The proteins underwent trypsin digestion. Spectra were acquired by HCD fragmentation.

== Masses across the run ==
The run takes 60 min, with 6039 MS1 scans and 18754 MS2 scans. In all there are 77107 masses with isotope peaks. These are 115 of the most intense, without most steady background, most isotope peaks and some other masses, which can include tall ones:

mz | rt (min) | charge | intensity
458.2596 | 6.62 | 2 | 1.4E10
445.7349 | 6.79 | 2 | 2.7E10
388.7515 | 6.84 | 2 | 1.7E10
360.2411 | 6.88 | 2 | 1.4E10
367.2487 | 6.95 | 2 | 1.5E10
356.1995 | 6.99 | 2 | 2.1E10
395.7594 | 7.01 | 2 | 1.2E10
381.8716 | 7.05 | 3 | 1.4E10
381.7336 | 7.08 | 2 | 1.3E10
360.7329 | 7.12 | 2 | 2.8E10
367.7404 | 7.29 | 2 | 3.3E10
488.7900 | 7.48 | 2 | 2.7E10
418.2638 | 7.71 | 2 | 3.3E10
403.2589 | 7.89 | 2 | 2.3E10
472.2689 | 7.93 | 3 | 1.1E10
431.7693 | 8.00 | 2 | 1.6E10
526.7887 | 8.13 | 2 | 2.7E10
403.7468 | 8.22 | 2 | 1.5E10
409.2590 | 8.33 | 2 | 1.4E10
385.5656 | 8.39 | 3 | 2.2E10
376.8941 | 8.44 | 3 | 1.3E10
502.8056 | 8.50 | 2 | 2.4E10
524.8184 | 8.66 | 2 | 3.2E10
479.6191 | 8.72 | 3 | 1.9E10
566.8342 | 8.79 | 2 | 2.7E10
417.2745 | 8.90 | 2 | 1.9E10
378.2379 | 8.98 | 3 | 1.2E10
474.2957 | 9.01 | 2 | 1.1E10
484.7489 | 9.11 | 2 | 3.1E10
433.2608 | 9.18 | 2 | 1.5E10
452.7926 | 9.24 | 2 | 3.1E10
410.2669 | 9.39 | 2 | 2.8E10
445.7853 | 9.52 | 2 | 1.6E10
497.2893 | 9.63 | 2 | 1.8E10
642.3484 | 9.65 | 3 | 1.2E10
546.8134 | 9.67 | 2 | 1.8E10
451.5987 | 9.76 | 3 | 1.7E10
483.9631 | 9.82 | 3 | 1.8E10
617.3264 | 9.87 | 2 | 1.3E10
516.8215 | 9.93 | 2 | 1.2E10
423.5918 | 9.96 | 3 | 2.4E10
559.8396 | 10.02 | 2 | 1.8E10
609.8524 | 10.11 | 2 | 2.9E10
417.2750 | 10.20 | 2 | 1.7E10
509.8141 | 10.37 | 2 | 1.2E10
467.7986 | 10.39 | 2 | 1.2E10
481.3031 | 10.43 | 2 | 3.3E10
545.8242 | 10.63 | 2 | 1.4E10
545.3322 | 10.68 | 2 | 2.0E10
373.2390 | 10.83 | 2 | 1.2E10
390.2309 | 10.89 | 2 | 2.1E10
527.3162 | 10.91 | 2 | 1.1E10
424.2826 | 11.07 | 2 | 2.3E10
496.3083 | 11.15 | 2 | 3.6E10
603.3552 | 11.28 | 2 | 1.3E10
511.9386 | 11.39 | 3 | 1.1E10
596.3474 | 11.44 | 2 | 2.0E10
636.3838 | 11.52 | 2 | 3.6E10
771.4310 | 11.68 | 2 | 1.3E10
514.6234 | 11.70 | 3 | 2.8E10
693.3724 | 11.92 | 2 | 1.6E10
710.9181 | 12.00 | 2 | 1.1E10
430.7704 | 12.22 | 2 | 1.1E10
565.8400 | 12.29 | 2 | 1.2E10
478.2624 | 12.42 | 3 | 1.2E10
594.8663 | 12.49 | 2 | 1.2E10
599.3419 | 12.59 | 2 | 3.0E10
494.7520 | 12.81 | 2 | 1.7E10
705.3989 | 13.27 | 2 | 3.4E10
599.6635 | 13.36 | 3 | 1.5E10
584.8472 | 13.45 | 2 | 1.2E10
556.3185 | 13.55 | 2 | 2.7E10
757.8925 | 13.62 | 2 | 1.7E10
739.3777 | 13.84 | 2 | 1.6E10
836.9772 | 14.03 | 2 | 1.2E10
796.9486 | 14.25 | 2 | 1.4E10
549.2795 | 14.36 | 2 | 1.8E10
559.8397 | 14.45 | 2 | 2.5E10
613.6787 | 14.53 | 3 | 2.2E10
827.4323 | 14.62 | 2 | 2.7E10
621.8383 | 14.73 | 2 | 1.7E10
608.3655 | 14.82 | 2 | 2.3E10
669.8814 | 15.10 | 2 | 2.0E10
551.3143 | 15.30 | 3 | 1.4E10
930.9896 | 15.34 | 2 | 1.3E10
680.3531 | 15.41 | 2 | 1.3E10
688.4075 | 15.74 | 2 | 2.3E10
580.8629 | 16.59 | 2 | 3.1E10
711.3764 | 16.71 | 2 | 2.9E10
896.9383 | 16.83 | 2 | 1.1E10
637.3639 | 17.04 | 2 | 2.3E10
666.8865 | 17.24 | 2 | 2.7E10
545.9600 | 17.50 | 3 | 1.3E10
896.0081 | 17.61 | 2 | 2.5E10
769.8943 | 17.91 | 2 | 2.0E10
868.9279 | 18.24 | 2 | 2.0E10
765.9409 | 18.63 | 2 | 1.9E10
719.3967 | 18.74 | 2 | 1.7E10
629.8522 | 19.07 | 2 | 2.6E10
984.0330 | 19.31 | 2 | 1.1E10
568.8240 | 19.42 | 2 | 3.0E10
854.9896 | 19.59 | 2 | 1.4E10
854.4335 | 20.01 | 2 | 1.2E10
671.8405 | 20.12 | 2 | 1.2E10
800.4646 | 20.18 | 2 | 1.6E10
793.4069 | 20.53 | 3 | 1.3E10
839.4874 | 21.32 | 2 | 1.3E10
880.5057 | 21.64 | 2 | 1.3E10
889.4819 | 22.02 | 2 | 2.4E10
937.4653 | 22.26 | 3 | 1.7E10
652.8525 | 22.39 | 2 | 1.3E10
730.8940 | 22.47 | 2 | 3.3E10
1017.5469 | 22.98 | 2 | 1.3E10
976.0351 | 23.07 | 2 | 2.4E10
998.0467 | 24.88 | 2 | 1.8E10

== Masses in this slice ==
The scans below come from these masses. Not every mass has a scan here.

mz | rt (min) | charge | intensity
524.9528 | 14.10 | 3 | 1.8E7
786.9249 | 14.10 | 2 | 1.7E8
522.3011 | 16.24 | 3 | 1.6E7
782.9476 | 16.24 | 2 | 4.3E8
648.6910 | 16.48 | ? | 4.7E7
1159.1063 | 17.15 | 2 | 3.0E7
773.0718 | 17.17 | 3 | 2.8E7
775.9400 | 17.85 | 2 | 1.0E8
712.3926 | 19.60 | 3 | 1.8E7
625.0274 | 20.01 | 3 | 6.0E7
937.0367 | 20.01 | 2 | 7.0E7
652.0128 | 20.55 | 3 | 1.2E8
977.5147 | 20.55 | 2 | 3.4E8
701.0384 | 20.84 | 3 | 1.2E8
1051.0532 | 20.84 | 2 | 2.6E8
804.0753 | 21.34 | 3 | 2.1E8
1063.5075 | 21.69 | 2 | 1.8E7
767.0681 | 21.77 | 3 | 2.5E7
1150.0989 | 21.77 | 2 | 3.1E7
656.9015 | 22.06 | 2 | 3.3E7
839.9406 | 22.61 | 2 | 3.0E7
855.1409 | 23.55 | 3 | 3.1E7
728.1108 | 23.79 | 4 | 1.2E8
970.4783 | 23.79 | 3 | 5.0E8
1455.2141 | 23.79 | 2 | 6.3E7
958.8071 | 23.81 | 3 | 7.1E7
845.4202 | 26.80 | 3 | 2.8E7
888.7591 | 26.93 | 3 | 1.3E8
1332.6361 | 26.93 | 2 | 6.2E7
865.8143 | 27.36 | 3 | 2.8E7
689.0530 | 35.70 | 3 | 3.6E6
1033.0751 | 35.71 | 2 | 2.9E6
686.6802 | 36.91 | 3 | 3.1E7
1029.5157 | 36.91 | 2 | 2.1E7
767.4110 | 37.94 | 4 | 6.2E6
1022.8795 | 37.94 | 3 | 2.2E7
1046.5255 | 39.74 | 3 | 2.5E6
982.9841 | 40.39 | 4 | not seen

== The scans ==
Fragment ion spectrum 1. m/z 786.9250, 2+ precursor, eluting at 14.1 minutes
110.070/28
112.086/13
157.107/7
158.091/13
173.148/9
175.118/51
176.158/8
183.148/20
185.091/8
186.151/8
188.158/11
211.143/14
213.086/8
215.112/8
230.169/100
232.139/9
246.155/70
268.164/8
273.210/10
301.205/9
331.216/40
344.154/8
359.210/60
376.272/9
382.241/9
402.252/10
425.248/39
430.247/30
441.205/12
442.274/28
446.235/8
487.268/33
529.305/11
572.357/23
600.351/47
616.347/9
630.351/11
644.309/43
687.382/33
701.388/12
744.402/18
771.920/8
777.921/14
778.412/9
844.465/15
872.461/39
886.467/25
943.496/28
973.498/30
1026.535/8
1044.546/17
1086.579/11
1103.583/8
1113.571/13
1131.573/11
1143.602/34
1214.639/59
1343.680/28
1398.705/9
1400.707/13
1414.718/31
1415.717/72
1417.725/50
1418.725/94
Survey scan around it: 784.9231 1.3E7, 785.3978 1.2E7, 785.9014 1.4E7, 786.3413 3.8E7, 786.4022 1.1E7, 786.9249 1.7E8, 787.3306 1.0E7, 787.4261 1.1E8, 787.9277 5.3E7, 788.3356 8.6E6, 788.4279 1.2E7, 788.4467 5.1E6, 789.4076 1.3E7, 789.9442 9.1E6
Top candidate: (tmt)-EAGLSGQATSPLGR - high, 99%
Peak identities: immonium R-NH3 (112.086) | y1-H2O+ (157.107) | y1-NH3+ (158.091) | y1+ (175.118) | PL-CO internal (183.148) | SP internal (185.091) | PL internal (211.143) | y2-NH3+ (215.112) | tag ion (230.169) | y2+ (232.139) | PLG internal (268.164) | a1+ (331.216) | SGQA internal (344.154) | b1+ (359.210) | a2+ (402.252) | y4-NH3+ (425.248) | b2+ (430.247) | y4+ (442.274) | b3+ (487.268) | y5+ (529.305) | a4+ (572.357) | b4+ (600.351) | y6+ (630.351) | b5+ (687.382) | y7+ (701.388) | b6+ (744.402) | prec-H2O++ (777.921) | prec-NH3++ (778.412) | a7+ (844.465) | b7+ (872.461) | y9+ (886.467) | b8+ (943.496) | y10+ (973.498) | b9-H2O+ (1026.535) | b9+ (1044.546) | y11+ (1086.579) | a10+ (1103.583) | b10-H2O+ (1113.571) | b10+ (1131.573) | y12+ (1143.602) | y13+ (1214.639)

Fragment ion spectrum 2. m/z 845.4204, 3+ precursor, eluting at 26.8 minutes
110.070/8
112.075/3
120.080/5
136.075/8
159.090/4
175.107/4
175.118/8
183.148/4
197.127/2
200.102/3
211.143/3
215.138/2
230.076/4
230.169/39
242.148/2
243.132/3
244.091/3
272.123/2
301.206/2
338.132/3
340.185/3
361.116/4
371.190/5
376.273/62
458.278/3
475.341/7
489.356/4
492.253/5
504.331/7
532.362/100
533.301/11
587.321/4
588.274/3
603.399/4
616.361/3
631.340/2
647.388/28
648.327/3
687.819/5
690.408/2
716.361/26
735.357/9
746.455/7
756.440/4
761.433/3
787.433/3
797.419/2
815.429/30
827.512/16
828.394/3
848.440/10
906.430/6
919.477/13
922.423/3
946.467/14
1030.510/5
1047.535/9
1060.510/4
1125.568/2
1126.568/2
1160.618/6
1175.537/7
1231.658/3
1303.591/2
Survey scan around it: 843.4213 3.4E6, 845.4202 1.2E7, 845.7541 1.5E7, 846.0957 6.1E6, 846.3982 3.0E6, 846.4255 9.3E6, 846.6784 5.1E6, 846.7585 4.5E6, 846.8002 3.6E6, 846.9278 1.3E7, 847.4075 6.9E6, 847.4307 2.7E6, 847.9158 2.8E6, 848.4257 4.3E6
Top candidate: (tmt)-VEEEVMNDQALQALSDSLGTR - high, 99%
Peak identities: y1+ (175.118) | tag ion (230.169) | MND internal (361.116) | b2+ (458.278) | y5+ (533.301) | b3+ (587.321) | y6+ (648.327) | b4+ (716.361) | y7+ (735.357) | a5+ (787.433) | b5-H2O+ (797.419) | b5+ (815.429) | y8+ (848.440) | y9+ (919.477) | b6+ (946.467) | y10-NH3+ (1030.510) | y10+ (1047.535) | b7+ (1060.510) | y11+ (1160.618) | b8+ (1175.537) | y12+ (1231.658) | b9+ (1303.591)

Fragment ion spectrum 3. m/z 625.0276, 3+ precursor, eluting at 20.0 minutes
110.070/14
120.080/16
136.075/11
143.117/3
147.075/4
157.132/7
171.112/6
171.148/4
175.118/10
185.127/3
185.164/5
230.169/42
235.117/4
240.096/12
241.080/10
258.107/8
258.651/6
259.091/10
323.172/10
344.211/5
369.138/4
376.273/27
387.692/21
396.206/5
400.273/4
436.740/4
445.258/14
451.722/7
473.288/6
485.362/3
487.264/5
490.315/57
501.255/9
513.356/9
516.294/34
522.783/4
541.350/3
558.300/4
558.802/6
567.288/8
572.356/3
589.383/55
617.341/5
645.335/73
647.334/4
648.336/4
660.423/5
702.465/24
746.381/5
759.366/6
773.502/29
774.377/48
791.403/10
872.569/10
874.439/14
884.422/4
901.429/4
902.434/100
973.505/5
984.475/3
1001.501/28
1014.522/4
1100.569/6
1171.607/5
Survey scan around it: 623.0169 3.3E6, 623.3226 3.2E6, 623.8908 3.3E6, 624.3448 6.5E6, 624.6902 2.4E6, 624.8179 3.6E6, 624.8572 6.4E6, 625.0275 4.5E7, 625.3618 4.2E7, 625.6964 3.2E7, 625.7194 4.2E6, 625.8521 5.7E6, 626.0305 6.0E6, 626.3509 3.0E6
Top candidate: (tmt)-NTAEEQVVAIVNK(tmt) - high, 99%
Peak identities: VA-CO internal (143.117) | AI-CO internal (157.132) | VA internal (171.112) | AI internal (185.127) | tag ion (230.169) | EQ-H2O internal (240.096) | EE-H2O internal (241.080) | EQ internal (258.107) | EE internal (259.091) | b1+ (344.211) | y1+ (376.273) | b2+ (445.258) | y2-NH3+ (473.288) | y2+ (490.315) | b3+ (516.294) | y3-NH3+ (572.356) | y3+ (589.383) | a4+ (617.341) | b4+ (645.335) | y4+ (702.465) | a5+ (746.381) | y5+ (773.502) | b5+ (774.377) | y6+ (872.569) | a6+ (874.439) | b6-H2O+ (884.422) | b6+ (902.434) | a7+ (973.505) | b7-NH3+ (984.475) | b7+ (1001.501) | b8+ (1100.569) | b9+ (1171.607)

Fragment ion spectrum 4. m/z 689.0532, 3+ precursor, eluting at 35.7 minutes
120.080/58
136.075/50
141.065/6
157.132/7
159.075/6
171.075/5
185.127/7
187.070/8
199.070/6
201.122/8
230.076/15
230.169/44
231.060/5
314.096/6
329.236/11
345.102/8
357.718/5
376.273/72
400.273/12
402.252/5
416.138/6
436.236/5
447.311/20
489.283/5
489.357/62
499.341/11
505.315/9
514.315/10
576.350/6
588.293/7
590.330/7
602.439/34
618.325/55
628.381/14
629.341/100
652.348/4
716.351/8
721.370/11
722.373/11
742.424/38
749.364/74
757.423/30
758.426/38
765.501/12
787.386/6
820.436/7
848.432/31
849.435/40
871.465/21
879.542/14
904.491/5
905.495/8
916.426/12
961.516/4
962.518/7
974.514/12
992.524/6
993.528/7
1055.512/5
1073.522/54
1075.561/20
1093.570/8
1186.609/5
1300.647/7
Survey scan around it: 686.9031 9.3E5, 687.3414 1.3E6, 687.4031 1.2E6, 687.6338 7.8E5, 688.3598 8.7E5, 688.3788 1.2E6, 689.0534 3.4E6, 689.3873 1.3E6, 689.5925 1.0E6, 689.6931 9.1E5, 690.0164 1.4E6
Top candidate: (tmt)-VANDIESDINYLLK(tmt) - high, 99%
Peak identities: immonium Y (136.075) | ND internal (230.076) | tag ion (230.169) | b1+ (329.236) | y1+ (376.273) | b2+ (400.273) | y2+ (489.357) | b3+ (514.315) | y3+ (602.439) | b4+ (629.341) | b5+ (742.424) | y4+ (765.501) | b6+ (871.465) | y5+ (879.542) | b8-H2O+ (1055.512) | b8+ (1073.522) | b9+ (1186.609) | b10+ (1300.647)

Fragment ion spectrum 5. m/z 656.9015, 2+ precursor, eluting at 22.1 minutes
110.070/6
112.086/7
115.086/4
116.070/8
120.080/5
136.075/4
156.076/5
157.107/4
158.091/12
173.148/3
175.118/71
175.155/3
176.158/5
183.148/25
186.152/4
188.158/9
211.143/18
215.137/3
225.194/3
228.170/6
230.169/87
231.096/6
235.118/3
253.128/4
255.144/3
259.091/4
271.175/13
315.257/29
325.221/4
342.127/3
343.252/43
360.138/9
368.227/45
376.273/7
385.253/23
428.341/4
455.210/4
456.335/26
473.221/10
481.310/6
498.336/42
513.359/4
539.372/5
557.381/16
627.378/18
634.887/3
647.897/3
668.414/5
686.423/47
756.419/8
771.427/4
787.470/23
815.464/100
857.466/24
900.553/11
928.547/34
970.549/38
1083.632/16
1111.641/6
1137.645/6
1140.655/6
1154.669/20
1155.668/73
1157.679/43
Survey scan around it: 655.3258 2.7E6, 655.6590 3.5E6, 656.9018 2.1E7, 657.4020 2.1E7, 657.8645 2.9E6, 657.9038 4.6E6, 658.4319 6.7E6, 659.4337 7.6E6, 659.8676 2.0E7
Top candidate: (tmt)-LLTEELPLR - high, 99%
Peak identities: immonium R-NH3 (112.086) | y1-H2O+ (157.107) | y1-NH3+ (158.091) | y1+ (175.118) | LP-CO internal (183.148) | LP internal (211.143) | LT internal (215.137) | tag ion (230.169) | TE internal (231.096) | EE internal (259.091) | y2-NH3+ (271.175) | a1+ (315.257) | TEE-H2O internal (342.127) | b1+ (343.252) | TEE internal (360.138) | y3-NH3+ (368.227) | y3+ (385.253) | a2+ (428.341) | b2+ (456.335) | LTEE internal (473.221) | y4-NH3+ (481.310) | y4+ (498.336) | b3-H2O+ (539.372) | b3+ (557.381) | y5+ (627.378) | prec-H2O++ (647.897) | b4-H2O+ (668.414) | b4+ (686.423) | y6+ (756.419) | a5+ (787.470) | b5+ (815.464) | y7+ (857.466) | a6+ (900.553) | b6+ (928.547) | y8+ (970.549)

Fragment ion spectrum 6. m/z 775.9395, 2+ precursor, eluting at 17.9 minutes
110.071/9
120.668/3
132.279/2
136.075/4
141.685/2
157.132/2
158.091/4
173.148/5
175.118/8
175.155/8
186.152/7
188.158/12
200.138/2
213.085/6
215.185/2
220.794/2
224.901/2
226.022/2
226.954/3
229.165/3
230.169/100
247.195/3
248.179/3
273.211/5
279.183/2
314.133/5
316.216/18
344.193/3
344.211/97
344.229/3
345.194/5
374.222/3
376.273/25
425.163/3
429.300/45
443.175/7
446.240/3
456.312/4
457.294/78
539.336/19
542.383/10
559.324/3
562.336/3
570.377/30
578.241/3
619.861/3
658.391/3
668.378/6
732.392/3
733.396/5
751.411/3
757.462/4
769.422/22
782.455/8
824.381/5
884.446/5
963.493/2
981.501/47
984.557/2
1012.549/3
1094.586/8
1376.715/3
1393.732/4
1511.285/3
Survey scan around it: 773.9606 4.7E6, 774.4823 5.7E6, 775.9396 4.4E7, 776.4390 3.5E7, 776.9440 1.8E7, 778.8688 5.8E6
Top candidate: (tmt)-NLLPDTEYK(tmt) - high, 99%
Peak identities: immonium Y (136.075) | PD internal (213.085) | tag ion (230.169) | PDT internal (314.133) | a1+ (316.216) | b1+ (344.211) | y1+ (376.273) | a2+ (429.300) | PDTE internal (443.175) | b2+ (457.294) | y2+ (539.336) | a3+ (542.383) | b3+ (570.377) | y3+ (668.378) | y4-H2O+ (751.411) | y4+ (769.422) | b5+ (782.455) | y5+ (884.446) | y6-H2O+ (963.493) | y6+ (981.501) | b7+ (1012.549) | y7+ (1094.586)

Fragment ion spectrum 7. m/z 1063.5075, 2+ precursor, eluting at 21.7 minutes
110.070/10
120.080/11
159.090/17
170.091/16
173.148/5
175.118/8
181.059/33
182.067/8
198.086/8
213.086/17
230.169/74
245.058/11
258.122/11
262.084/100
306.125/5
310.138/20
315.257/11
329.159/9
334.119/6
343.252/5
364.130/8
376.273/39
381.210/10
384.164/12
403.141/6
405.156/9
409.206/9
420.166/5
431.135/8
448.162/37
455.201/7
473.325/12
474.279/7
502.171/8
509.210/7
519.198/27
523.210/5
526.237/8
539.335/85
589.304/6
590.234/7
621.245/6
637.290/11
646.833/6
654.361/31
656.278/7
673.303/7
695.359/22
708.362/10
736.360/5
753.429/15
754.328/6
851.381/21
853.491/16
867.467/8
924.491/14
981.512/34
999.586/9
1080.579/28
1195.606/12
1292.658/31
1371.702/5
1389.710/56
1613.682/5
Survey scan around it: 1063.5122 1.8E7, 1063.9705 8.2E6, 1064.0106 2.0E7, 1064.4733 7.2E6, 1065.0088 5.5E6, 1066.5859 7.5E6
Top candidate: NM(ox)WAAFPPDVGGNVDYK(tmt) - high, 99%
Peak identities: immonium F (120.080) | immonium W (159.090) | b2-CH4SO+ (198.086) | PD internal (213.086) | tag ion (230.169) | b2-NH3+ (245.058) | WA internal (258.122) | b2+ (262.084) | M(ox)W-CO internal (306.125) | PPD internal (310.138) | WAA internal (329.159) | M(ox)W internal (334.119) | y1+ (376.273) | b3-CH4SO+ (384.164) | M(ox)WA internal (405.156) | PPDV internal (409.206) | a3+ (420.166) | b3-NH3+ (431.135) | b3+ (448.162) | b4-CH4SO+ (455.201) | b4-NH3+ (502.171) | b4+ (519.198) | b5-CH4SO+ (526.237) | y2+ (539.335) | y9-H2O++ (589.304) | b5+ (590.234) | y10++ (646.833) | y3+ (654.361) | b6-CH4SO+ (673.303) | y11++ (695.359) | y4+ (753.429) | y5+ (867.467) | y6+ (924.491) | y7+ (981.512) | y8+ (1080.579) | y9+ (1195.606) | y10+ (1292.658) | y11-H2O+ (1371.702) | y11+ (1389.710)

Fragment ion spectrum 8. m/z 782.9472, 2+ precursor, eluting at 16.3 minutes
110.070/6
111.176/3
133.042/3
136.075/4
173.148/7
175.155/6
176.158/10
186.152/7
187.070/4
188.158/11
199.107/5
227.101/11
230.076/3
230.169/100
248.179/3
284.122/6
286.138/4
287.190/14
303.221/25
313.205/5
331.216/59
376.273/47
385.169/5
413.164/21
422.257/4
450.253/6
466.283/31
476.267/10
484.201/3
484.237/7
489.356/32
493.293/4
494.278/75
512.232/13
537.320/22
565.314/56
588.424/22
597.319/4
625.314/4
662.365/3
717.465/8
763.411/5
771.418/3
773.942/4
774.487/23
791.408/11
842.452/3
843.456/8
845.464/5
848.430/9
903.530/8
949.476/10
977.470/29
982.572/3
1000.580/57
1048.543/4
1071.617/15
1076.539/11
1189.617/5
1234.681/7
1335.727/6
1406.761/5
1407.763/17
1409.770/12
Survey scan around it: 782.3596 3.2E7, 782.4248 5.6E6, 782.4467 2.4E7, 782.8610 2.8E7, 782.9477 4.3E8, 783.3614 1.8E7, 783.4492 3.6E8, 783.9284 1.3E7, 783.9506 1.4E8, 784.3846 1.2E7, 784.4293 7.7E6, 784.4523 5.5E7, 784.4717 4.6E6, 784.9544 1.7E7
Top candidate: (tmt)-TYAPEGEVLK(tmt) - high, 99%
Peak identities: immonium Y (136.075) | EG internal (187.070) | PE-CO internal (199.107) | PE internal (227.101) | tag ion (230.169) | PEG internal (284.122) | GEV internal (286.138) | a1+ (303.221) | b1+ (331.216) | y1+ (376.273) | PEGE internal (413.164) | a2+ (466.283) | b2-H2O+ (476.267) | y2+ (489.356) | b2+ (494.278) | PEGEV internal (512.232) | a3+ (537.320) | b3+ (565.314) | y3+ (588.424) | PEGEVL internal (625.314) | b4+ (662.365) | y4+ (717.465) | a5+ (763.411) | prec-H2O++ (773.942) | y5+ (774.487) | b5+ (791.408) | b6+ (848.430) | y6+ (903.530) | a7+ (949.476) | b7+ (977.470) | y7-H2O+ (982.572) | y7+ (1000.580) | a8+ (1048.543) | y8+ (1071.617) | b8+ (1076.539) | b9+ (1189.617) | y9+ (1234.681)

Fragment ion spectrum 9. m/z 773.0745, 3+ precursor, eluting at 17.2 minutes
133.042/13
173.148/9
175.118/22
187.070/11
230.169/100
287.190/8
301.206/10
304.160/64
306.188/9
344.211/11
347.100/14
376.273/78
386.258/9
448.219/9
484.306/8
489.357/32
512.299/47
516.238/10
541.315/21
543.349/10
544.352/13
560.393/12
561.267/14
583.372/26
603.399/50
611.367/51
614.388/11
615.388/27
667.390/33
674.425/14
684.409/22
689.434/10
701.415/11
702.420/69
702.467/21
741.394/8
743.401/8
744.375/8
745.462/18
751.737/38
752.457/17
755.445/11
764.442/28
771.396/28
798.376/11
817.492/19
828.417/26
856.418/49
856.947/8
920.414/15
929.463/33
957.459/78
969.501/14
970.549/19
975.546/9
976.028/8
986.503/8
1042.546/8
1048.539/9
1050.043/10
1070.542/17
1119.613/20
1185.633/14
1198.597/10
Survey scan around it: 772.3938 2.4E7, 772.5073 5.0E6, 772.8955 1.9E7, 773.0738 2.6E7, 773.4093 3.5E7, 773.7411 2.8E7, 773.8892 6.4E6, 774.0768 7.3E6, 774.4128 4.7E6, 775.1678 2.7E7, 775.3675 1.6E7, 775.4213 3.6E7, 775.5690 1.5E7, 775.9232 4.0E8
Top candidate: (tmt)-GPQVC(cam)GELQGSGTDVNLK(tmt) - high, 99%
Peak identities: immonium C(cam) (133.042) | tag ion (230.169) | b1+ (287.190) | C(cam)GE internal (347.100) | y1+ (376.273) | a3+ (484.306) | y2+ (489.357) | b3+ (512.299) | a4+ (583.372) | y3+ (603.399) | b4+ (611.367) | y4+ (702.467) | a5+ (743.401) | b5+ (771.396) | y5+ (817.492) | b6+ (828.417) | a7+ (929.463) | b7+ (957.459) | a8+ (1042.546) | b8+ (1070.542) | y9+ (1119.613) | b9+ (1198.597)

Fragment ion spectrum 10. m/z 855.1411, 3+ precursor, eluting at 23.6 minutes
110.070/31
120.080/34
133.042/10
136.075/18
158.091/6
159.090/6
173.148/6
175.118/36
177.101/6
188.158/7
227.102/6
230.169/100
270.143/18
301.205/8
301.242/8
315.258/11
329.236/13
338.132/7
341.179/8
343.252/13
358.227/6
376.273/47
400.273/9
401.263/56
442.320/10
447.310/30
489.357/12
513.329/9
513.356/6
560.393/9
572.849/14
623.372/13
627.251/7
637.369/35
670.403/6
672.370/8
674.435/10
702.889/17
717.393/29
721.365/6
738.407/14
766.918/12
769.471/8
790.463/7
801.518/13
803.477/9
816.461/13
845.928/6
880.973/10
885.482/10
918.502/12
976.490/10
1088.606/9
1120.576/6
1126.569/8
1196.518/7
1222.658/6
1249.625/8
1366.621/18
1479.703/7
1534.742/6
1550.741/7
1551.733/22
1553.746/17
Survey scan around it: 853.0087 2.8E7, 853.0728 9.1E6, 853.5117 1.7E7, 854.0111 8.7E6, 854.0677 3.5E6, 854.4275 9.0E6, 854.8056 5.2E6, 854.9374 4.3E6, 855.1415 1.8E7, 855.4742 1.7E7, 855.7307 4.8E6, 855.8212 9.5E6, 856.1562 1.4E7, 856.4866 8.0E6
Top candidate: (tmt)-VK(tmt)N(deam)LTEEMAGLDENIAK(tmt) - high, 99%
Peak identities: tag ion (230.169) | a1+ (301.242) | b1+ (329.236) | y1+ (376.273) | b3++ (401.263) | y2+ (447.310) | y3+ (560.393) | b6++ (572.849) | b7++ (637.369) | y4+ (674.435) | b8++ (702.889) | b9++ (738.407) | b10++ (766.918) | b3+ (801.518) | y5+ (803.477) | b12++ (880.973) | y6+ (918.502) | y8+ (1088.606)

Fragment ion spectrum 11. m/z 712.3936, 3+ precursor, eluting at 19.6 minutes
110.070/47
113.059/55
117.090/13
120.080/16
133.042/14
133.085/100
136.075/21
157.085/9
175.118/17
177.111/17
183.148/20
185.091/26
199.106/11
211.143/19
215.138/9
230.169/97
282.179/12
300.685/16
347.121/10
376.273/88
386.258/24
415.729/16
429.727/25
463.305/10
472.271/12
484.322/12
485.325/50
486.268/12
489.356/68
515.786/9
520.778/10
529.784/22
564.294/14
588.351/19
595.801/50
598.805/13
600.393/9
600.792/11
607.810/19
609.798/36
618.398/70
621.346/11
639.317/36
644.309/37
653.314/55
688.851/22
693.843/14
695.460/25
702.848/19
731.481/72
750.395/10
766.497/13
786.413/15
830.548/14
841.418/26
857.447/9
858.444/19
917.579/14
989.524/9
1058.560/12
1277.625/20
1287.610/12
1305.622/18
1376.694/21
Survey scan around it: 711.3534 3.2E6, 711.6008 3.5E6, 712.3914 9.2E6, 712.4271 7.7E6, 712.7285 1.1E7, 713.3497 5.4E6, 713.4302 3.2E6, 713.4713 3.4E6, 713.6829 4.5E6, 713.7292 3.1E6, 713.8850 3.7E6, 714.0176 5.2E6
Top candidate: (tmt)-VRDEELSC(cam)SVLELK(tmt) - high, 99%
Peak identities: immonium C(cam) (133.042) | tag ion (230.169) | b3++ (300.685) | y1+ (376.273) | b5++ (429.727) | b6++ (486.268) | y2+ (489.356) | b7-H2O++ (520.778) | b7++ (529.784) | y3-H2O+ (600.393) | b8-H2O++ (600.792) | b8++ (609.798) | y3+ (618.398) | b9-H2O++ (644.309) | b9++ (653.314) | b10-H2O++ (693.843) | b10++ (702.848) | y4+ (731.481) | y5+ (830.548) | b5-NH3+ (841.418) | b5+ (858.444) | y6+ (917.579) | b7+ (1058.560) | a9+ (1277.625) | b9-H2O+ (1287.610) | b9+ (1305.622)

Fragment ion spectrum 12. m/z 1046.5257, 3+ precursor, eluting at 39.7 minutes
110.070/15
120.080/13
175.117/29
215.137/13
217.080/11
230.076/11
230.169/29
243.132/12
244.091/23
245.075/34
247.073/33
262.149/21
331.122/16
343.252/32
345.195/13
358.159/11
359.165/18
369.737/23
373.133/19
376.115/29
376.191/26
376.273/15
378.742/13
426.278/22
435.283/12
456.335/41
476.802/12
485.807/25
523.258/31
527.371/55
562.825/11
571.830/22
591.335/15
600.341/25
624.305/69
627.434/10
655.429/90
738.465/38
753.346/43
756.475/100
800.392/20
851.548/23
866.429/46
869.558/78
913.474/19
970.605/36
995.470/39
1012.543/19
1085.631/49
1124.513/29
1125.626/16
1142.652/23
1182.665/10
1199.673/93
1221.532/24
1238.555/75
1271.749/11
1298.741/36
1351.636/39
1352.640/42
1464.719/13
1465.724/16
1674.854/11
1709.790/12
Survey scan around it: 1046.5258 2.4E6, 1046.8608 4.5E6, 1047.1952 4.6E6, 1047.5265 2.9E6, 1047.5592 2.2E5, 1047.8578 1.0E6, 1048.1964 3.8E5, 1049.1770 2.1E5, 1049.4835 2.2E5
Top candidate: (tmt)-LLAQTLTDGGVMDELINEELETFNSR - low, 50% / (tmt)-ILAQTLTDGGVMDELINEELETFNSR - low, 50%
Peak identities (best match): immonium F (120.080) | y1+ (175.117) | TL internal (215.137) | TD internal (217.080) | DGG internal (230.076) | tag ion (230.169) | EL internal (243.132) | NE internal (244.091) | DE internal (245.075) | MD internal (247.073) | y2+ (262.149) | TDGG internal (331.122) | b1+ (343.252) | DEL internal (358.159) | y3-NH3+ (359.165) | NEE internal (373.133) | MDE internal (376.115) | y3+ (376.191) | b2+ (456.335) | y4+ (523.258) | b3+ (527.371) | y5+ (624.305) | a4+ (627.434) | b4+ (655.429) | b5-H2O+ (738.465) | y6+ (753.346) | b5+ (756.475) | b6-H2O+ (851.548) | y7+ (866.429) | b6+ (869.558) | b7+ (970.605) | y8+ (995.470) | b8+ (1085.631) | y9+ (1124.513) | b9-NH3+ (1125.626) | b9+ (1142.652) | b10+ (1199.673) | y10-NH3+ (1221.532) | y10+ (1238.555) | b11+ (1298.741) | y11+ (1351.636) | y11+ isotope (1352.640) | y12+ (1464.719) | y12+ isotope (1465.724)

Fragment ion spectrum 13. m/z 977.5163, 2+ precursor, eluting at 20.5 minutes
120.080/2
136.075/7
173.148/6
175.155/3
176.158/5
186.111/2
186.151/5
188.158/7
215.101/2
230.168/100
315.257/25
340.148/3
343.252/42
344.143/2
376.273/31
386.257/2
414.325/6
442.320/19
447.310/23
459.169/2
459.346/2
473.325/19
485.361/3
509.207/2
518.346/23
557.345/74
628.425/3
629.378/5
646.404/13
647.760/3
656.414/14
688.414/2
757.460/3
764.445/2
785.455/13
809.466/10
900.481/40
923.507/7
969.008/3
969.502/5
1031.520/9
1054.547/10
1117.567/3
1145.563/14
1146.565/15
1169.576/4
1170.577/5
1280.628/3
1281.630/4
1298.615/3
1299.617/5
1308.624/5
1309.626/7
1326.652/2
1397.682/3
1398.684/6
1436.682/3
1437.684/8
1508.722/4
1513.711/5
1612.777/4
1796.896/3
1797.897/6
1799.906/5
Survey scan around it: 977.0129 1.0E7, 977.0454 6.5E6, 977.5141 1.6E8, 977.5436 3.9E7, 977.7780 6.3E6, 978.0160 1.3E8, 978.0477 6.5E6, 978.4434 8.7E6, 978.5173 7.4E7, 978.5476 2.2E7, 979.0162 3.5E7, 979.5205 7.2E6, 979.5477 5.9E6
Top candidate: (tmt)-LVDVEDMNYQAAK(tmt) - high, 99%
Peak identities: immonium Y (136.075) | VD internal (215.101) | tag ion (230.168) | a1+ (315.257) | b1+ (343.252) | DVE internal (344.143) | y1+ (376.273) | a2+ (414.325) | b2+ (442.320) | y2+ (447.310) | DVED internal (459.169) | y3+ (518.346) | b3+ (557.345) | y4-NH3+ (629.378) | y4+ (646.404) | b4+ (656.414) | a5+ (757.460) | b5+ (785.455) | y5+ (809.466) | b6+ (900.481) | y6+ (923.507) | prec-NH3++ (969.008) | prec-NH3++ isotope (969.502) | b7+ (1031.520) | y7+ (1054.547) | a8+ (1117.567) | b8+ (1145.563) | b8+ isotope (1146.565) | y8+ (1169.576) | y8+ isotope (1170.577) | a9+ (1280.628) | a9+ isotope (1281.630) | y9+ (1298.615) | b9+ (1308.624) | b9+ isotope (1309.626) | y10+ (1397.682) | b10+ (1436.682)

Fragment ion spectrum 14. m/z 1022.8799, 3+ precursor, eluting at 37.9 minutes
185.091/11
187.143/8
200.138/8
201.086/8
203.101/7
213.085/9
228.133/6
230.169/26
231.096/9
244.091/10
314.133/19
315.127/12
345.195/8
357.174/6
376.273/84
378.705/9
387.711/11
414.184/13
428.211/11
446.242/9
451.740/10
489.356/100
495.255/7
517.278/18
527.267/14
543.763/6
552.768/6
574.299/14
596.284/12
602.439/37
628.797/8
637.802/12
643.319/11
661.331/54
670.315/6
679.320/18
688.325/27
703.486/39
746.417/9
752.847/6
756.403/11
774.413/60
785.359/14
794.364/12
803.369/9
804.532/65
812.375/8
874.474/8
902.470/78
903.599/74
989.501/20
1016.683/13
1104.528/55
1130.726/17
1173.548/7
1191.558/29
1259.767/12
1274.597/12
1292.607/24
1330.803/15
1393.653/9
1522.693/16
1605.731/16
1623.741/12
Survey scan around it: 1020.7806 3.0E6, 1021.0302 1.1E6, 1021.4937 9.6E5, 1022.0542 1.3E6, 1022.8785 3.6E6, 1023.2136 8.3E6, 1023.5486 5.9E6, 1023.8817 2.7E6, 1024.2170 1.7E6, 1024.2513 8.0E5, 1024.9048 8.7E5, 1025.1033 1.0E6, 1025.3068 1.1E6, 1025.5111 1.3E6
Top candidate: (tmt)-DTAGSLQSDSTTETIAENIVTTILK(tmt) - high, 99%
Peak identities: TT-H2O internal (185.091) | NI-CO internal (200.138) | AE internal (201.086) | TT internal (203.101) | TE-H2O internal (213.085) | NI internal (228.133) | tag ion (230.169) | TE internal (231.096) | EN internal (244.091) | AEN internal (315.127) | b1+ (345.195) | ENI internal (357.174) | y1+ (376.273) | IAEN internal (428.211) | b2+ (446.242) | y2+ (489.356) | b3+ (517.278) | b4+ (574.299) | y3+ (602.439) | b5-H2O+ (643.319) | b5+ (661.331) | y4+ (703.486) | a6+ (746.417) | b6-H2O+ (756.403) | b6+ (774.413) | y5+ (804.532) | a7+ (874.474) | b7+ (902.470) | y6+ (903.599) | b8+ (989.501) | y7+ (1016.683) | b9+ (1104.528) | y8+ (1130.726) | b10-H2O+ (1173.548) | b10+ (1191.558) | y9+ (1259.767) | b11-H2O+ (1274.597) | b11+ (1292.607) | y10+ (1330.803) | b12+ (1393.653) | b13+ (1522.693) | b14-H2O+ (1605.731) | b14+ (1623.741)

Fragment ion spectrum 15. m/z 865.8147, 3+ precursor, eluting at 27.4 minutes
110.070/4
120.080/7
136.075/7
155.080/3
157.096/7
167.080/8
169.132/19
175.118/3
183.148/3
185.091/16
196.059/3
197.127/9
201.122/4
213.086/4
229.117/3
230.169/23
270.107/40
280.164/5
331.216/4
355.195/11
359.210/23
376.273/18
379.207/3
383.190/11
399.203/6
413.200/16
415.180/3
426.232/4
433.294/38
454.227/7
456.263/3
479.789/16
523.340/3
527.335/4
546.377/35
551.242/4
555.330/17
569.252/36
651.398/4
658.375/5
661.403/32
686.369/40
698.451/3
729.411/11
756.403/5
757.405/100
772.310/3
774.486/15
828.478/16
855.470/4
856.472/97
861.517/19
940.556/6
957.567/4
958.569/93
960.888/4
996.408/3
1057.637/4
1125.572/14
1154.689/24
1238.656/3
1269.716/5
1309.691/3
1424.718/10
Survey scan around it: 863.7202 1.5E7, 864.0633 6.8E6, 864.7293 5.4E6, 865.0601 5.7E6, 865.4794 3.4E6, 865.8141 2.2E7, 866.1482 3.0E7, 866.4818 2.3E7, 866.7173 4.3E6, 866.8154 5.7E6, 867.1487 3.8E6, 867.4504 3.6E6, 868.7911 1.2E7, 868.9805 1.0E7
Top candidate: (tmt)-EPVMAVPGDLAEPVPSLDLGK(tmt) selected as M+3 - high, 99%
Peak identities: PG internal (155.080) | PS-CO internal (157.096) | PS-H2O internal (167.080) | PV-CO internal (169.132) | PS internal (185.091) | PV internal (197.127) | SL internal (201.122) | DL internal (229.117) | tag ion (230.169) | PGD internal (270.107) | a1+ (331.216) | b1+ (359.210) | y1+ (376.273) | PGDL internal (383.190) | PVMA internal (399.203) | PSLD internal (413.200) | y2+ (433.294) | PGDLA internal (454.227) | b2+ (456.263) | y7++ (479.789) | a3+ (527.335) | y3+ (546.377) | b3+ (555.330) | a4+ (658.375) | y4+ (661.403) | b4+ (686.369) | a5+ (729.411) | b5+ (757.405) | y5+ (774.486) | a6+ (828.478) | b6+ (856.472) | y6+ (861.517) | y7-H2O+ (940.556) | y7+ (958.569) | y8+ (1057.637) | b9+ (1125.572) | y9+ (1154.689) | b10+ (1238.656) | b11+ (1309.691)

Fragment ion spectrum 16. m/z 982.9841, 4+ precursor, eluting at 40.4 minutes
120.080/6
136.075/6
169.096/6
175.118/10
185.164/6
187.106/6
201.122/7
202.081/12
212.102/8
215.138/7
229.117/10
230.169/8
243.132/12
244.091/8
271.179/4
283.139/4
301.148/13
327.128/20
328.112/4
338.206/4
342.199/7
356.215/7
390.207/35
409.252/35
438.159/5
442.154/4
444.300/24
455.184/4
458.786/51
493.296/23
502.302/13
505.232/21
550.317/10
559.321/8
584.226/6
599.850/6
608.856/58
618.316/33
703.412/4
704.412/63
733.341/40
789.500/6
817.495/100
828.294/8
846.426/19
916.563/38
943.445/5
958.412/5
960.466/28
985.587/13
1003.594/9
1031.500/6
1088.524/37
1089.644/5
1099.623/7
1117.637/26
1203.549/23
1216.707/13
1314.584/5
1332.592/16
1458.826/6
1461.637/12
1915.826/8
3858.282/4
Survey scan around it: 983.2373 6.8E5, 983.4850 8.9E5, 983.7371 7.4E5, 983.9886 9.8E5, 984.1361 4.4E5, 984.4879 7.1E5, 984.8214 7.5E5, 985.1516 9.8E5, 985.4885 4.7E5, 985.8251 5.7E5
Top candidate: (tmt)-TLPYLVSNVIELLDVDPNDQEEDGANIDLDSQR - high, 99%
Peak identities: immonium Y (136.075) | VS-H2O internal (169.096) | y1+ (175.118) | VS internal (187.106) | LD-CO internal (201.122) | SN internal (202.081) | PN internal (212.102) | IE-CO internal (215.138) | LD internal (229.117) | tag ion (230.169) | IE internal (243.132) | DQ internal (244.091) | y5-NH3++ (301.148) | DPN internal (327.128) | IEL-H2O internal (338.206) | VIE internal (342.199) | IEL internal (356.215) | y3+ (390.207) | DPND internal (442.154) | b2+ (444.300) | PNDQ internal (455.184) | y4+ (505.232) | PNDQE internal (584.226) | y5+ (618.316) | b4+ (704.412) | y6+ (733.341) | a5+ (789.500) | b5+ (817.495) | y7+ (846.426) | b6+ (916.563) | y8-NH3+ (943.445) | y17++ (958.412) | y8+ (960.466) | b7-H2O+ (985.587) | b7+ (1003.594) | y9+ (1031.500) | y10+ (1088.524) | a8+ (1089.644) | b8-H2O+ (1099.623) | b8+ (1117.637) | y11+ (1203.549) | b9+ (1216.707) | y12-H2O+ (1314.584) | y12+ (1332.592) | b11+ (1458.826) | y13+ (1461.637) | y17+ (1915.826)

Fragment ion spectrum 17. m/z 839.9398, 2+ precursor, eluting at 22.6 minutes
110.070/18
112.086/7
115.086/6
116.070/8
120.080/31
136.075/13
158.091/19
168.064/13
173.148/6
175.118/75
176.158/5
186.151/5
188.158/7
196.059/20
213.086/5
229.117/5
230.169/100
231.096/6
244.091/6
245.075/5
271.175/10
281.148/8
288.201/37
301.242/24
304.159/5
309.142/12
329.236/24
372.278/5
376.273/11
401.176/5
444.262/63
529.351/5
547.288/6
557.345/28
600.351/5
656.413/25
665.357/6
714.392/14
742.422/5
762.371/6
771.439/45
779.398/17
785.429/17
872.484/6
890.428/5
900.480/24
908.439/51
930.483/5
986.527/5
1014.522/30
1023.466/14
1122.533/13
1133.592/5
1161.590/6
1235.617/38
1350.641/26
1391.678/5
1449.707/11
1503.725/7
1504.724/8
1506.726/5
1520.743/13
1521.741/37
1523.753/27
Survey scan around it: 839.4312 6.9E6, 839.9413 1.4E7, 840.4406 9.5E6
Top candidate: (tmt)-VDLVDENFTELR - high, 99%
Peak identities: immonium R-NH3 (112.086) | immonium F (120.080) | y1-NH3+ (158.091) | y1+ (175.118) | TE-H2O internal (213.086) | DL internal (229.117) | tag ion (230.169) | TE internal (231.096) | EN internal (244.091) | DE internal (245.075) | y2-NH3+ (271.175) | y2+ (288.201) | a1+ (301.242) | b1+ (329.236) | b2+ (444.262) | a3+ (529.351) | b3+ (557.345) | b4+ (656.413) | y5+ (665.357) | y6-NH3+ (762.371) | b5+ (771.439) | y6+ (779.398) | a6+ (872.484) | y7-H2O+ (890.428) | b6+ (900.480) | y7+ (908.439) | a7+ (986.527) | b7+ (1014.522) | y8+ (1023.466) | y9+ (1122.533) | a8+ (1133.592) | b8+ (1161.590) | y10+ (1235.617) | y11+ (1350.641) | b10+ (1391.678)

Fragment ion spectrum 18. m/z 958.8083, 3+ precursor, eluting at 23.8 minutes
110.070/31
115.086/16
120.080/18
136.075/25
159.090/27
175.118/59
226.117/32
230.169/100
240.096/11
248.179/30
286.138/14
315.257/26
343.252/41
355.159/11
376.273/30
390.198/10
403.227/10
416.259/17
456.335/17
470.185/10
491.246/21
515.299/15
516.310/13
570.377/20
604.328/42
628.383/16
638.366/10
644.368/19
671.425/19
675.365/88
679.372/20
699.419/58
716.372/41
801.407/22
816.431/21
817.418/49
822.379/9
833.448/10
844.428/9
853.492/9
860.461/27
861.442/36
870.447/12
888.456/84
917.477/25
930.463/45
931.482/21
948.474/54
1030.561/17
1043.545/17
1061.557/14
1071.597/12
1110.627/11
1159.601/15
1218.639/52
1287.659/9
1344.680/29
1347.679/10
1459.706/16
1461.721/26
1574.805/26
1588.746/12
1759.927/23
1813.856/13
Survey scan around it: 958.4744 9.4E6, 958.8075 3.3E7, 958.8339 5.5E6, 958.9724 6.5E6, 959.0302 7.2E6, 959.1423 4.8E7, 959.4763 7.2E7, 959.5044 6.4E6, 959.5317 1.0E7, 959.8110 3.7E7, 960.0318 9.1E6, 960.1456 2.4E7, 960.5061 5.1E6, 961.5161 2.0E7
Top candidate: (tmt)-C(cam)TLAWSLPQEDGGAEITHYIVER - high, 99%
Peak identities: immonium H (110.070) | immonium Y (136.075) | immonium W (159.090) | y1+ (175.118) | PQ internal (226.117) | tag ion (230.169) | PQE internal (355.159) | b1+ (390.198) | y3+ (403.227) | PQED internal (470.185) | b2+ (491.246) | y4+ (516.310) | b3+ (604.328) | b4+ (675.365) | y5+ (679.372) | y6+ (816.431) | a5+ (833.448) | b5+ (861.442) | y7+ (917.477) | b6-H2O+ (930.463) | b6+ (948.474) | y8+ (1030.561) | b7-H2O+ (1043.545) | b7+ (1061.557) | y9+ (1159.601) | y11+ (1287.659) | y12+ (1344.680) | y13+ (1459.706) | y14+ (1588.746) | y16+ (1813.856)

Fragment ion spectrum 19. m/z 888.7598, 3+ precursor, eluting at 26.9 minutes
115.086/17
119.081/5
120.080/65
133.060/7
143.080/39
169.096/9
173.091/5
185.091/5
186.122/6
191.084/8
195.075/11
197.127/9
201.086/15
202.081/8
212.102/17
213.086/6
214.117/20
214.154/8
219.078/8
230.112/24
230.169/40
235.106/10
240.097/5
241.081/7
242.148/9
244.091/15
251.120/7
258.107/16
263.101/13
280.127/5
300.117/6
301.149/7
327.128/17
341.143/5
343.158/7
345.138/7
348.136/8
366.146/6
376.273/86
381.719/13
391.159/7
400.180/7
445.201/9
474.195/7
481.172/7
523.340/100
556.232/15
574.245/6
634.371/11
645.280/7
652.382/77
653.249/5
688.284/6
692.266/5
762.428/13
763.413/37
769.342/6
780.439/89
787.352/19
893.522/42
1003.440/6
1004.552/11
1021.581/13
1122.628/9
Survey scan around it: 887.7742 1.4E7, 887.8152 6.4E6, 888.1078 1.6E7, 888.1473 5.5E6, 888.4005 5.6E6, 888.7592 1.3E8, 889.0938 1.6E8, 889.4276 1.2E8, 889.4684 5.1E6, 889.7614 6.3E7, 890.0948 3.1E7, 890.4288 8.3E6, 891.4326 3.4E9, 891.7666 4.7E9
Top candidate: AAAEGSSNVFSMFDQTQIQEFK(tmt) - high, 99%
Peak identities: a2+ (115.086) | immonium F (120.080) | b2+ (143.080) | AE-CO internal (173.091) | a3+ (186.122) | SM-CO internal (191.084) | AE internal (201.086) | SN internal (202.081) | QT-H2O internal (212.102) | b3+ (214.117) | QI-CO internal (214.154) | SM internal (219.078) | QT internal (230.112) | tag ion (230.169) | FS internal (235.106) | QE-H2O internal (240.097) | QI internal (242.148) | DQ internal (244.091) | QE internal (258.107) | FD internal (263.101) | SNV internal (301.149) | DQT-H2O internal (327.128) | b4+ (343.158) | DQT internal (345.138) | FSM-H2O internal (348.136) | FSM internal (366.146) | y1+ (376.273) | y4-H2O++ (381.719) | FDQ internal (391.159) | b5+ (400.180) | SMFD internal (481.172) | y2+ (523.340) | b7-H2O+ (556.232) | b7+ (574.245) | y3-H2O+ (634.371) | y3+ (652.382) | b8+ (688.284) | y4-H2O+ (762.428) | y4-NH3+ (763.413) | b9-H2O+ (769.342) | y4+ (780.439) | b9+ (787.352) | y5+ (893.522) | b11-H2O+ (1003.440) | y6-NH3+ (1004.552) | y6+ (1021.581) | y7+ (1122.628)

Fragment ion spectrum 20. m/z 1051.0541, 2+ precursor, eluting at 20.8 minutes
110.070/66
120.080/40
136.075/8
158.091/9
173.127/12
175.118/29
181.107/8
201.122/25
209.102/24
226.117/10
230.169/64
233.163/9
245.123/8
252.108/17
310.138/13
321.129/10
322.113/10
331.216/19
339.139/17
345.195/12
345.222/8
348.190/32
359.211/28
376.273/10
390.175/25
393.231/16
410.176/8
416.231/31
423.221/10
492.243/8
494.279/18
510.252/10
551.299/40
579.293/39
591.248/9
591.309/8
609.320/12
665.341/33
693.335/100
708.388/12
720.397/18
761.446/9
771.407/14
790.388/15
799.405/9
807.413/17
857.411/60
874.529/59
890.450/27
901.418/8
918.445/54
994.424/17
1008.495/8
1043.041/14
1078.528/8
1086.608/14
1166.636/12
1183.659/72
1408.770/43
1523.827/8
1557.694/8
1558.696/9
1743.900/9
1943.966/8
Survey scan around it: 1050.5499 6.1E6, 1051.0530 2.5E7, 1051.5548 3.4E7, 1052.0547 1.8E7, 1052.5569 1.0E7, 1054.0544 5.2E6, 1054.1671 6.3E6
Top candidate: (tmt)-EGYNPQPPDLSVVTLSR - high, 99%
Peak identities: immonium Y (136.075) | y1-NH3+ (158.091) | LS-CO internal (173.127) | y1+ (175.118) | LS internal (201.122) | PQ internal (226.117) | tag ion (230.169) | y2-NH3+ (245.123) | PPD internal (310.138) | a1+ (331.216) | b1+ (359.211) | b2+ (416.231) | PPDL internal (423.221) | PPDLS internal (510.252) | a3+ (551.299) | b3+ (579.293) | PPDLSV internal (609.320) | a4+ (665.341) | b4+ (693.335) | y7+ (761.446) | b5+ (790.388) | y8+ (874.529) | a6+ (890.450) | b6-NH3+ (901.418) | b6+ (918.445) | y10+ (1086.608) | y11-NH3+ (1166.636) | y11+ (1183.659) | y13+ (1408.770)

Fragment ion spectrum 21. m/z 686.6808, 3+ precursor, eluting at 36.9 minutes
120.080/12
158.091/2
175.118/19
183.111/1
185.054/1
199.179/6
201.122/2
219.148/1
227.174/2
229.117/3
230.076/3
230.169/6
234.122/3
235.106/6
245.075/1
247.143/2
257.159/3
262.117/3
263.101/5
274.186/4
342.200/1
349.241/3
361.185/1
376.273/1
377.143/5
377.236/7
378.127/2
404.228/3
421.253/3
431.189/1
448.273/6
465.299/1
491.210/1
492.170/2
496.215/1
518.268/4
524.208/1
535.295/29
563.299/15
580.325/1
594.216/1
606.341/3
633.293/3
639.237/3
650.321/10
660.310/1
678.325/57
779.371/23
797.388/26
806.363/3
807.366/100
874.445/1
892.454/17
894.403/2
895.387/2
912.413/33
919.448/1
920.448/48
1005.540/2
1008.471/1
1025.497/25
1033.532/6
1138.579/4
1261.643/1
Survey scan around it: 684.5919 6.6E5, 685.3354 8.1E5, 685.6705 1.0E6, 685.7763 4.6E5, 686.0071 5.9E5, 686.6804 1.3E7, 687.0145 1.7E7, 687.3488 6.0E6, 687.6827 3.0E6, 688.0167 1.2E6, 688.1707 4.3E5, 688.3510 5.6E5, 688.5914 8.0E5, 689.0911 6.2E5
Top candidate: (tmt)-FADDELIIDFDNFVR - high, 99%
Peak identities: immonium F (120.080) | y1-NH3+ (158.091) | y1+ (175.118) | LI-CO internal (199.179) | ID-CO internal (201.122) | FV-CO internal (219.148) | LI internal (227.174) | ID internal (229.117) | DN internal (230.076) | tag ion (230.169) | NF-CO internal (234.122) | DF-CO internal (235.106) | DE internal (245.075) | FV internal (247.143) | y2-NH3+ (257.159) | NF internal (262.117) | DF internal (263.101) | y2+ (274.186) | IID internal (342.200) | a1+ (349.241) | NFV internal (361.185) | FDN internal (377.143) | b1+ (377.236) | DFD internal (378.127) | y3-NH3+ (404.228) | y3+ (421.253) | b2+ (448.273) | IDFD internal (491.210) | DFDN internal (492.170) | y4-NH3+ (518.268) | FDNF internal (524.208) | y4+ (535.295) | b3+ (563.299) | y5-NH3+ (633.293) | y5+ (650.321) | b4-H2O+ (660.310) | b4+ (678.325) | y6-H2O+ (779.371) | y6+ (797.388) | b5+ (807.366) | a6+ (892.454) | y7-H2O+ (894.403) | y7-NH3+ (895.387) | y7+ (912.413) | b6+ (920.448) | a7+ (1005.540) | y8-NH3+ (1008.471) | y8+ (1025.497) | b7+ (1033.532) | y9+ (1138.579) | b9+ (1261.643)

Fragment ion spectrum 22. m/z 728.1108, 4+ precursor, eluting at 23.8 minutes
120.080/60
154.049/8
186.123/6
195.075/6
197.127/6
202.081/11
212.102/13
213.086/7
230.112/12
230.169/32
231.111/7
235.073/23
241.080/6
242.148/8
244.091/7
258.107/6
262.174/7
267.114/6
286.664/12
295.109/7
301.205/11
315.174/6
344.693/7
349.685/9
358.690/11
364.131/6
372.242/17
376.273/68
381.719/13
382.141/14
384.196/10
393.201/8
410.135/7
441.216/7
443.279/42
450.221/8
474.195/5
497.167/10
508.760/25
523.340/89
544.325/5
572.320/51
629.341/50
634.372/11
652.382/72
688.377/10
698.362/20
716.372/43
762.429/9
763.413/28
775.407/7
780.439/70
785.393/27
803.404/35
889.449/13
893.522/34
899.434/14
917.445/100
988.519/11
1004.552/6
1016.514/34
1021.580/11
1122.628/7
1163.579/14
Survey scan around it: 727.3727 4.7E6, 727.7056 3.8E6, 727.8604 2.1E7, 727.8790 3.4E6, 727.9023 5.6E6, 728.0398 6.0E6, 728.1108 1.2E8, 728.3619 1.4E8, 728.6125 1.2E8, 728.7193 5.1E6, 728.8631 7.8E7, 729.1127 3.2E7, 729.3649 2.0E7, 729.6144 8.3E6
Compared with scan 19, this peptide measures about 245.16 Da heavier. Recurring here: scan 19's y1+, y2+, y3+, y4+, y5+, y6+ and y7+.
Top candidate: (tmt)-AAAEGSSNVFSM(ox)FDQTQIQEFK(tmt) - high, 99%
Peak identities: immonium F (120.080) | SN internal (202.081) | QT-H2O internal (212.102) | QT internal (230.112) | tag ion (230.169) | SM(ox) internal (235.073) | QI internal (242.148) | DQ internal (244.091) | QE internal (258.107) | y2++ (262.174) | M(ox)F-CO internal (267.114) | M(ox)F internal (295.109) | b1+ (301.205) | FSM(ox)-H2O internal (364.131) | b2+ (372.242) | y1+ (376.273) | y4-H2O++ (381.719) | FSM(ox) internal (382.141) | M(ox)FD internal (410.135) | b3+ (443.279) | SM(ox)FD internal (497.167) | y2+ (523.340) | a4+ (544.325) | b4+ (572.320) | b5+ (629.341) | y3-H2O+ (634.372) | y3+ (652.382) | a6+ (688.377) | b6-H2O+ (698.362) | b6+ (716.372) | y4-H2O+ (762.429) | y4-NH3+ (763.413) | a7+ (775.407) | y4+ (780.439) | b7-H2O+ (785.393) | b7+ (803.404) | a8+ (889.449) | y5+ (893.522) | b8-H2O+ (899.434) | b8+ (917.445) | a9+ (988.519) | y6-NH3+ (1004.552) | b9+ (1016.514) | y6+ (1021.580) | y7+ (1122.628) | b10+ (1163.579)

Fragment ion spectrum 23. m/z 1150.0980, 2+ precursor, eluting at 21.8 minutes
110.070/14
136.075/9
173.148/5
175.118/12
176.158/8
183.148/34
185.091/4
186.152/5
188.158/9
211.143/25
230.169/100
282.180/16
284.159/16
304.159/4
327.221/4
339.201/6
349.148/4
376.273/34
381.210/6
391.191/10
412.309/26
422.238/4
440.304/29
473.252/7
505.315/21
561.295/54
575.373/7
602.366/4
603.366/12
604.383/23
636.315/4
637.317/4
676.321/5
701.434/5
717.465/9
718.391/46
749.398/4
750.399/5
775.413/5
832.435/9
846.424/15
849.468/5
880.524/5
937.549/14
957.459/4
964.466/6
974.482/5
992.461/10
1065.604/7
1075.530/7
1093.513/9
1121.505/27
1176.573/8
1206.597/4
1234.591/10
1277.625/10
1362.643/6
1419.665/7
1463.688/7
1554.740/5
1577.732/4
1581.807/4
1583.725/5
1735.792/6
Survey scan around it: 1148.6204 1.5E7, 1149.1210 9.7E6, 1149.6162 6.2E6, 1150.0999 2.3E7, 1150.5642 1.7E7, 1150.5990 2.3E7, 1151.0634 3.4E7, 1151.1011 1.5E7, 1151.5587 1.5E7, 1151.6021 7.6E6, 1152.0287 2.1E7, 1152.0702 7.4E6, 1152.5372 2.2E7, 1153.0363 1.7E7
Top candidate: (tmt)-PIYDGGC(cam)EIQGYIVEK(tmt) - high, 99%
Peak identities: immonium Y (136.075) | tag ion (230.169) | b1+ (327.221) | QGY internal (349.148) | y1+ (376.273) | a2+ (412.309) | b2+ (440.304) | y2+ (505.315) | a3+ (575.373) | b3+ (603.366) | y3+ (604.383) | y4+ (717.465) | b4+ (718.391) | b5+ (775.413) | b6+ (832.435) | y5+ (880.524) | y6+ (937.549) | a7+ (964.466) | b7+ (992.461) | y7+ (1065.604) | a8+ (1093.513) | b8+ (1121.505) | a9+ (1206.597) | b9+ (1234.591) | b10+ (1362.643) | b11+ (1419.665) | y12+ (1581.807)

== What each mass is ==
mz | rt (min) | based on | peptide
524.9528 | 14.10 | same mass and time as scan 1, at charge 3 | (tmt)-EAGLSGQATSPLGR
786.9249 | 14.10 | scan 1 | (tmt)-EAGLSGQATSPLGR
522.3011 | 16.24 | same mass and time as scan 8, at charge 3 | (tmt)-TYAPEGEVLK(tmt)
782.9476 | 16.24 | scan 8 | (tmt)-TYAPEGEVLK(tmt)
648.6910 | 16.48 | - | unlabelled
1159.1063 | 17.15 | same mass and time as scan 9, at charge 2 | (tmt)-GPQVC(cam)GELQGSGTDVNLK(tmt)
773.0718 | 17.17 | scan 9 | (tmt)-GPQVC(cam)GELQGSGTDVNLK(tmt)
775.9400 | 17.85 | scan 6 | (tmt)-NLLPDTEYK(tmt)
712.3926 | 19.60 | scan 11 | (tmt)-VRDEELSC(cam)SVLELK(tmt)
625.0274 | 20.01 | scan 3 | (tmt)-NTAEEQVVAIVNK(tmt)
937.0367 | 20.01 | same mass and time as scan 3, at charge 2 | (tmt)-NTAEEQVVAIVNK(tmt)
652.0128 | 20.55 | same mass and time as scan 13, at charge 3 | (tmt)-LVDVEDMNYQAAK(tmt)
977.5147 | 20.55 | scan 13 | (tmt)-LVDVEDMNYQAAK(tmt)
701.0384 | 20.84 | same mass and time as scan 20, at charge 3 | (tmt)-EGYNPQPPDLSVVTLSR
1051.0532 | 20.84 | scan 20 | (tmt)-EGYNPQPPDLSVVTLSR
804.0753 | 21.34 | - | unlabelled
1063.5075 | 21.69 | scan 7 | NM(ox)WAAFPPDVGGNVDYK(tmt)
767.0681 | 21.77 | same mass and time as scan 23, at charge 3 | (tmt)-PIYDGGC(cam)EIQGYIVEK(tmt)
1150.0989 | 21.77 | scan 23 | (tmt)-PIYDGGC(cam)EIQGYIVEK(tmt)
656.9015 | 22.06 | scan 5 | (tmt)-LLTEELPLR
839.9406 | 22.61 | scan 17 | (tmt)-VDLVDENFTELR
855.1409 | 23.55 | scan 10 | (tmt)-VK(tmt)N(deam)LTEEMAGLDENIAK(tmt)
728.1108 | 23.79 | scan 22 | (tmt)-AAAEGSSNVFSM(ox)FDQTQIQEFK(tmt)
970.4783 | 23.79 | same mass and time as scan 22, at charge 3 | (tmt)-AAAEGSSNVFSM(ox)FDQTQIQEFK(tmt)
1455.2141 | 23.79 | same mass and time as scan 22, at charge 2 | (tmt)-AAAEGSSNVFSM(ox)FDQTQIQEFK(tmt)
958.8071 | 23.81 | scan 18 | (tmt)-C(cam)TLAWSLPQEDGGAEITHYIVER
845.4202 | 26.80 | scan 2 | (tmt)-VEEEVMNDQALQALSDSLGTR
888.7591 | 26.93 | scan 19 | AAAEGSSNVFSMFDQTQIQEFK(tmt)
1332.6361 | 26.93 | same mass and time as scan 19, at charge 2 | AAAEGSSNVFSMFDQTQIQEFK(tmt)
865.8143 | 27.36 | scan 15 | (tmt)-EPVMAVPGDLAEPVPSLDLGK(tmt) selected as M+3
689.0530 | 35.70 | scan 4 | (tmt)-VANDIESDINYLLK(tmt)
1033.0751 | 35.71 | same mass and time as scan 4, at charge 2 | (tmt)-VANDIESDINYLLK(tmt)
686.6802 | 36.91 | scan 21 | (tmt)-FADDELIIDFDNFVR
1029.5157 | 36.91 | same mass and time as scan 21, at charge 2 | (tmt)-FADDELIIDFDNFVR
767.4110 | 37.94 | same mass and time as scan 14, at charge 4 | (tmt)-DTAGSLQSDSTTETIAENIVTTILK(tmt)
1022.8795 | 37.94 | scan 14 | (tmt)-DTAGSLQSDSTTETIAENIVTTILK(tmt)
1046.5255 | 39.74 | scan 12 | (tmt)-LLAQTLTDGGVMDELINEELETFNSR (I or L uncertain)
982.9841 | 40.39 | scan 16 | (tmt)-TLPYLVSNVIELLDVDPNDQEEDGANIDLDSQR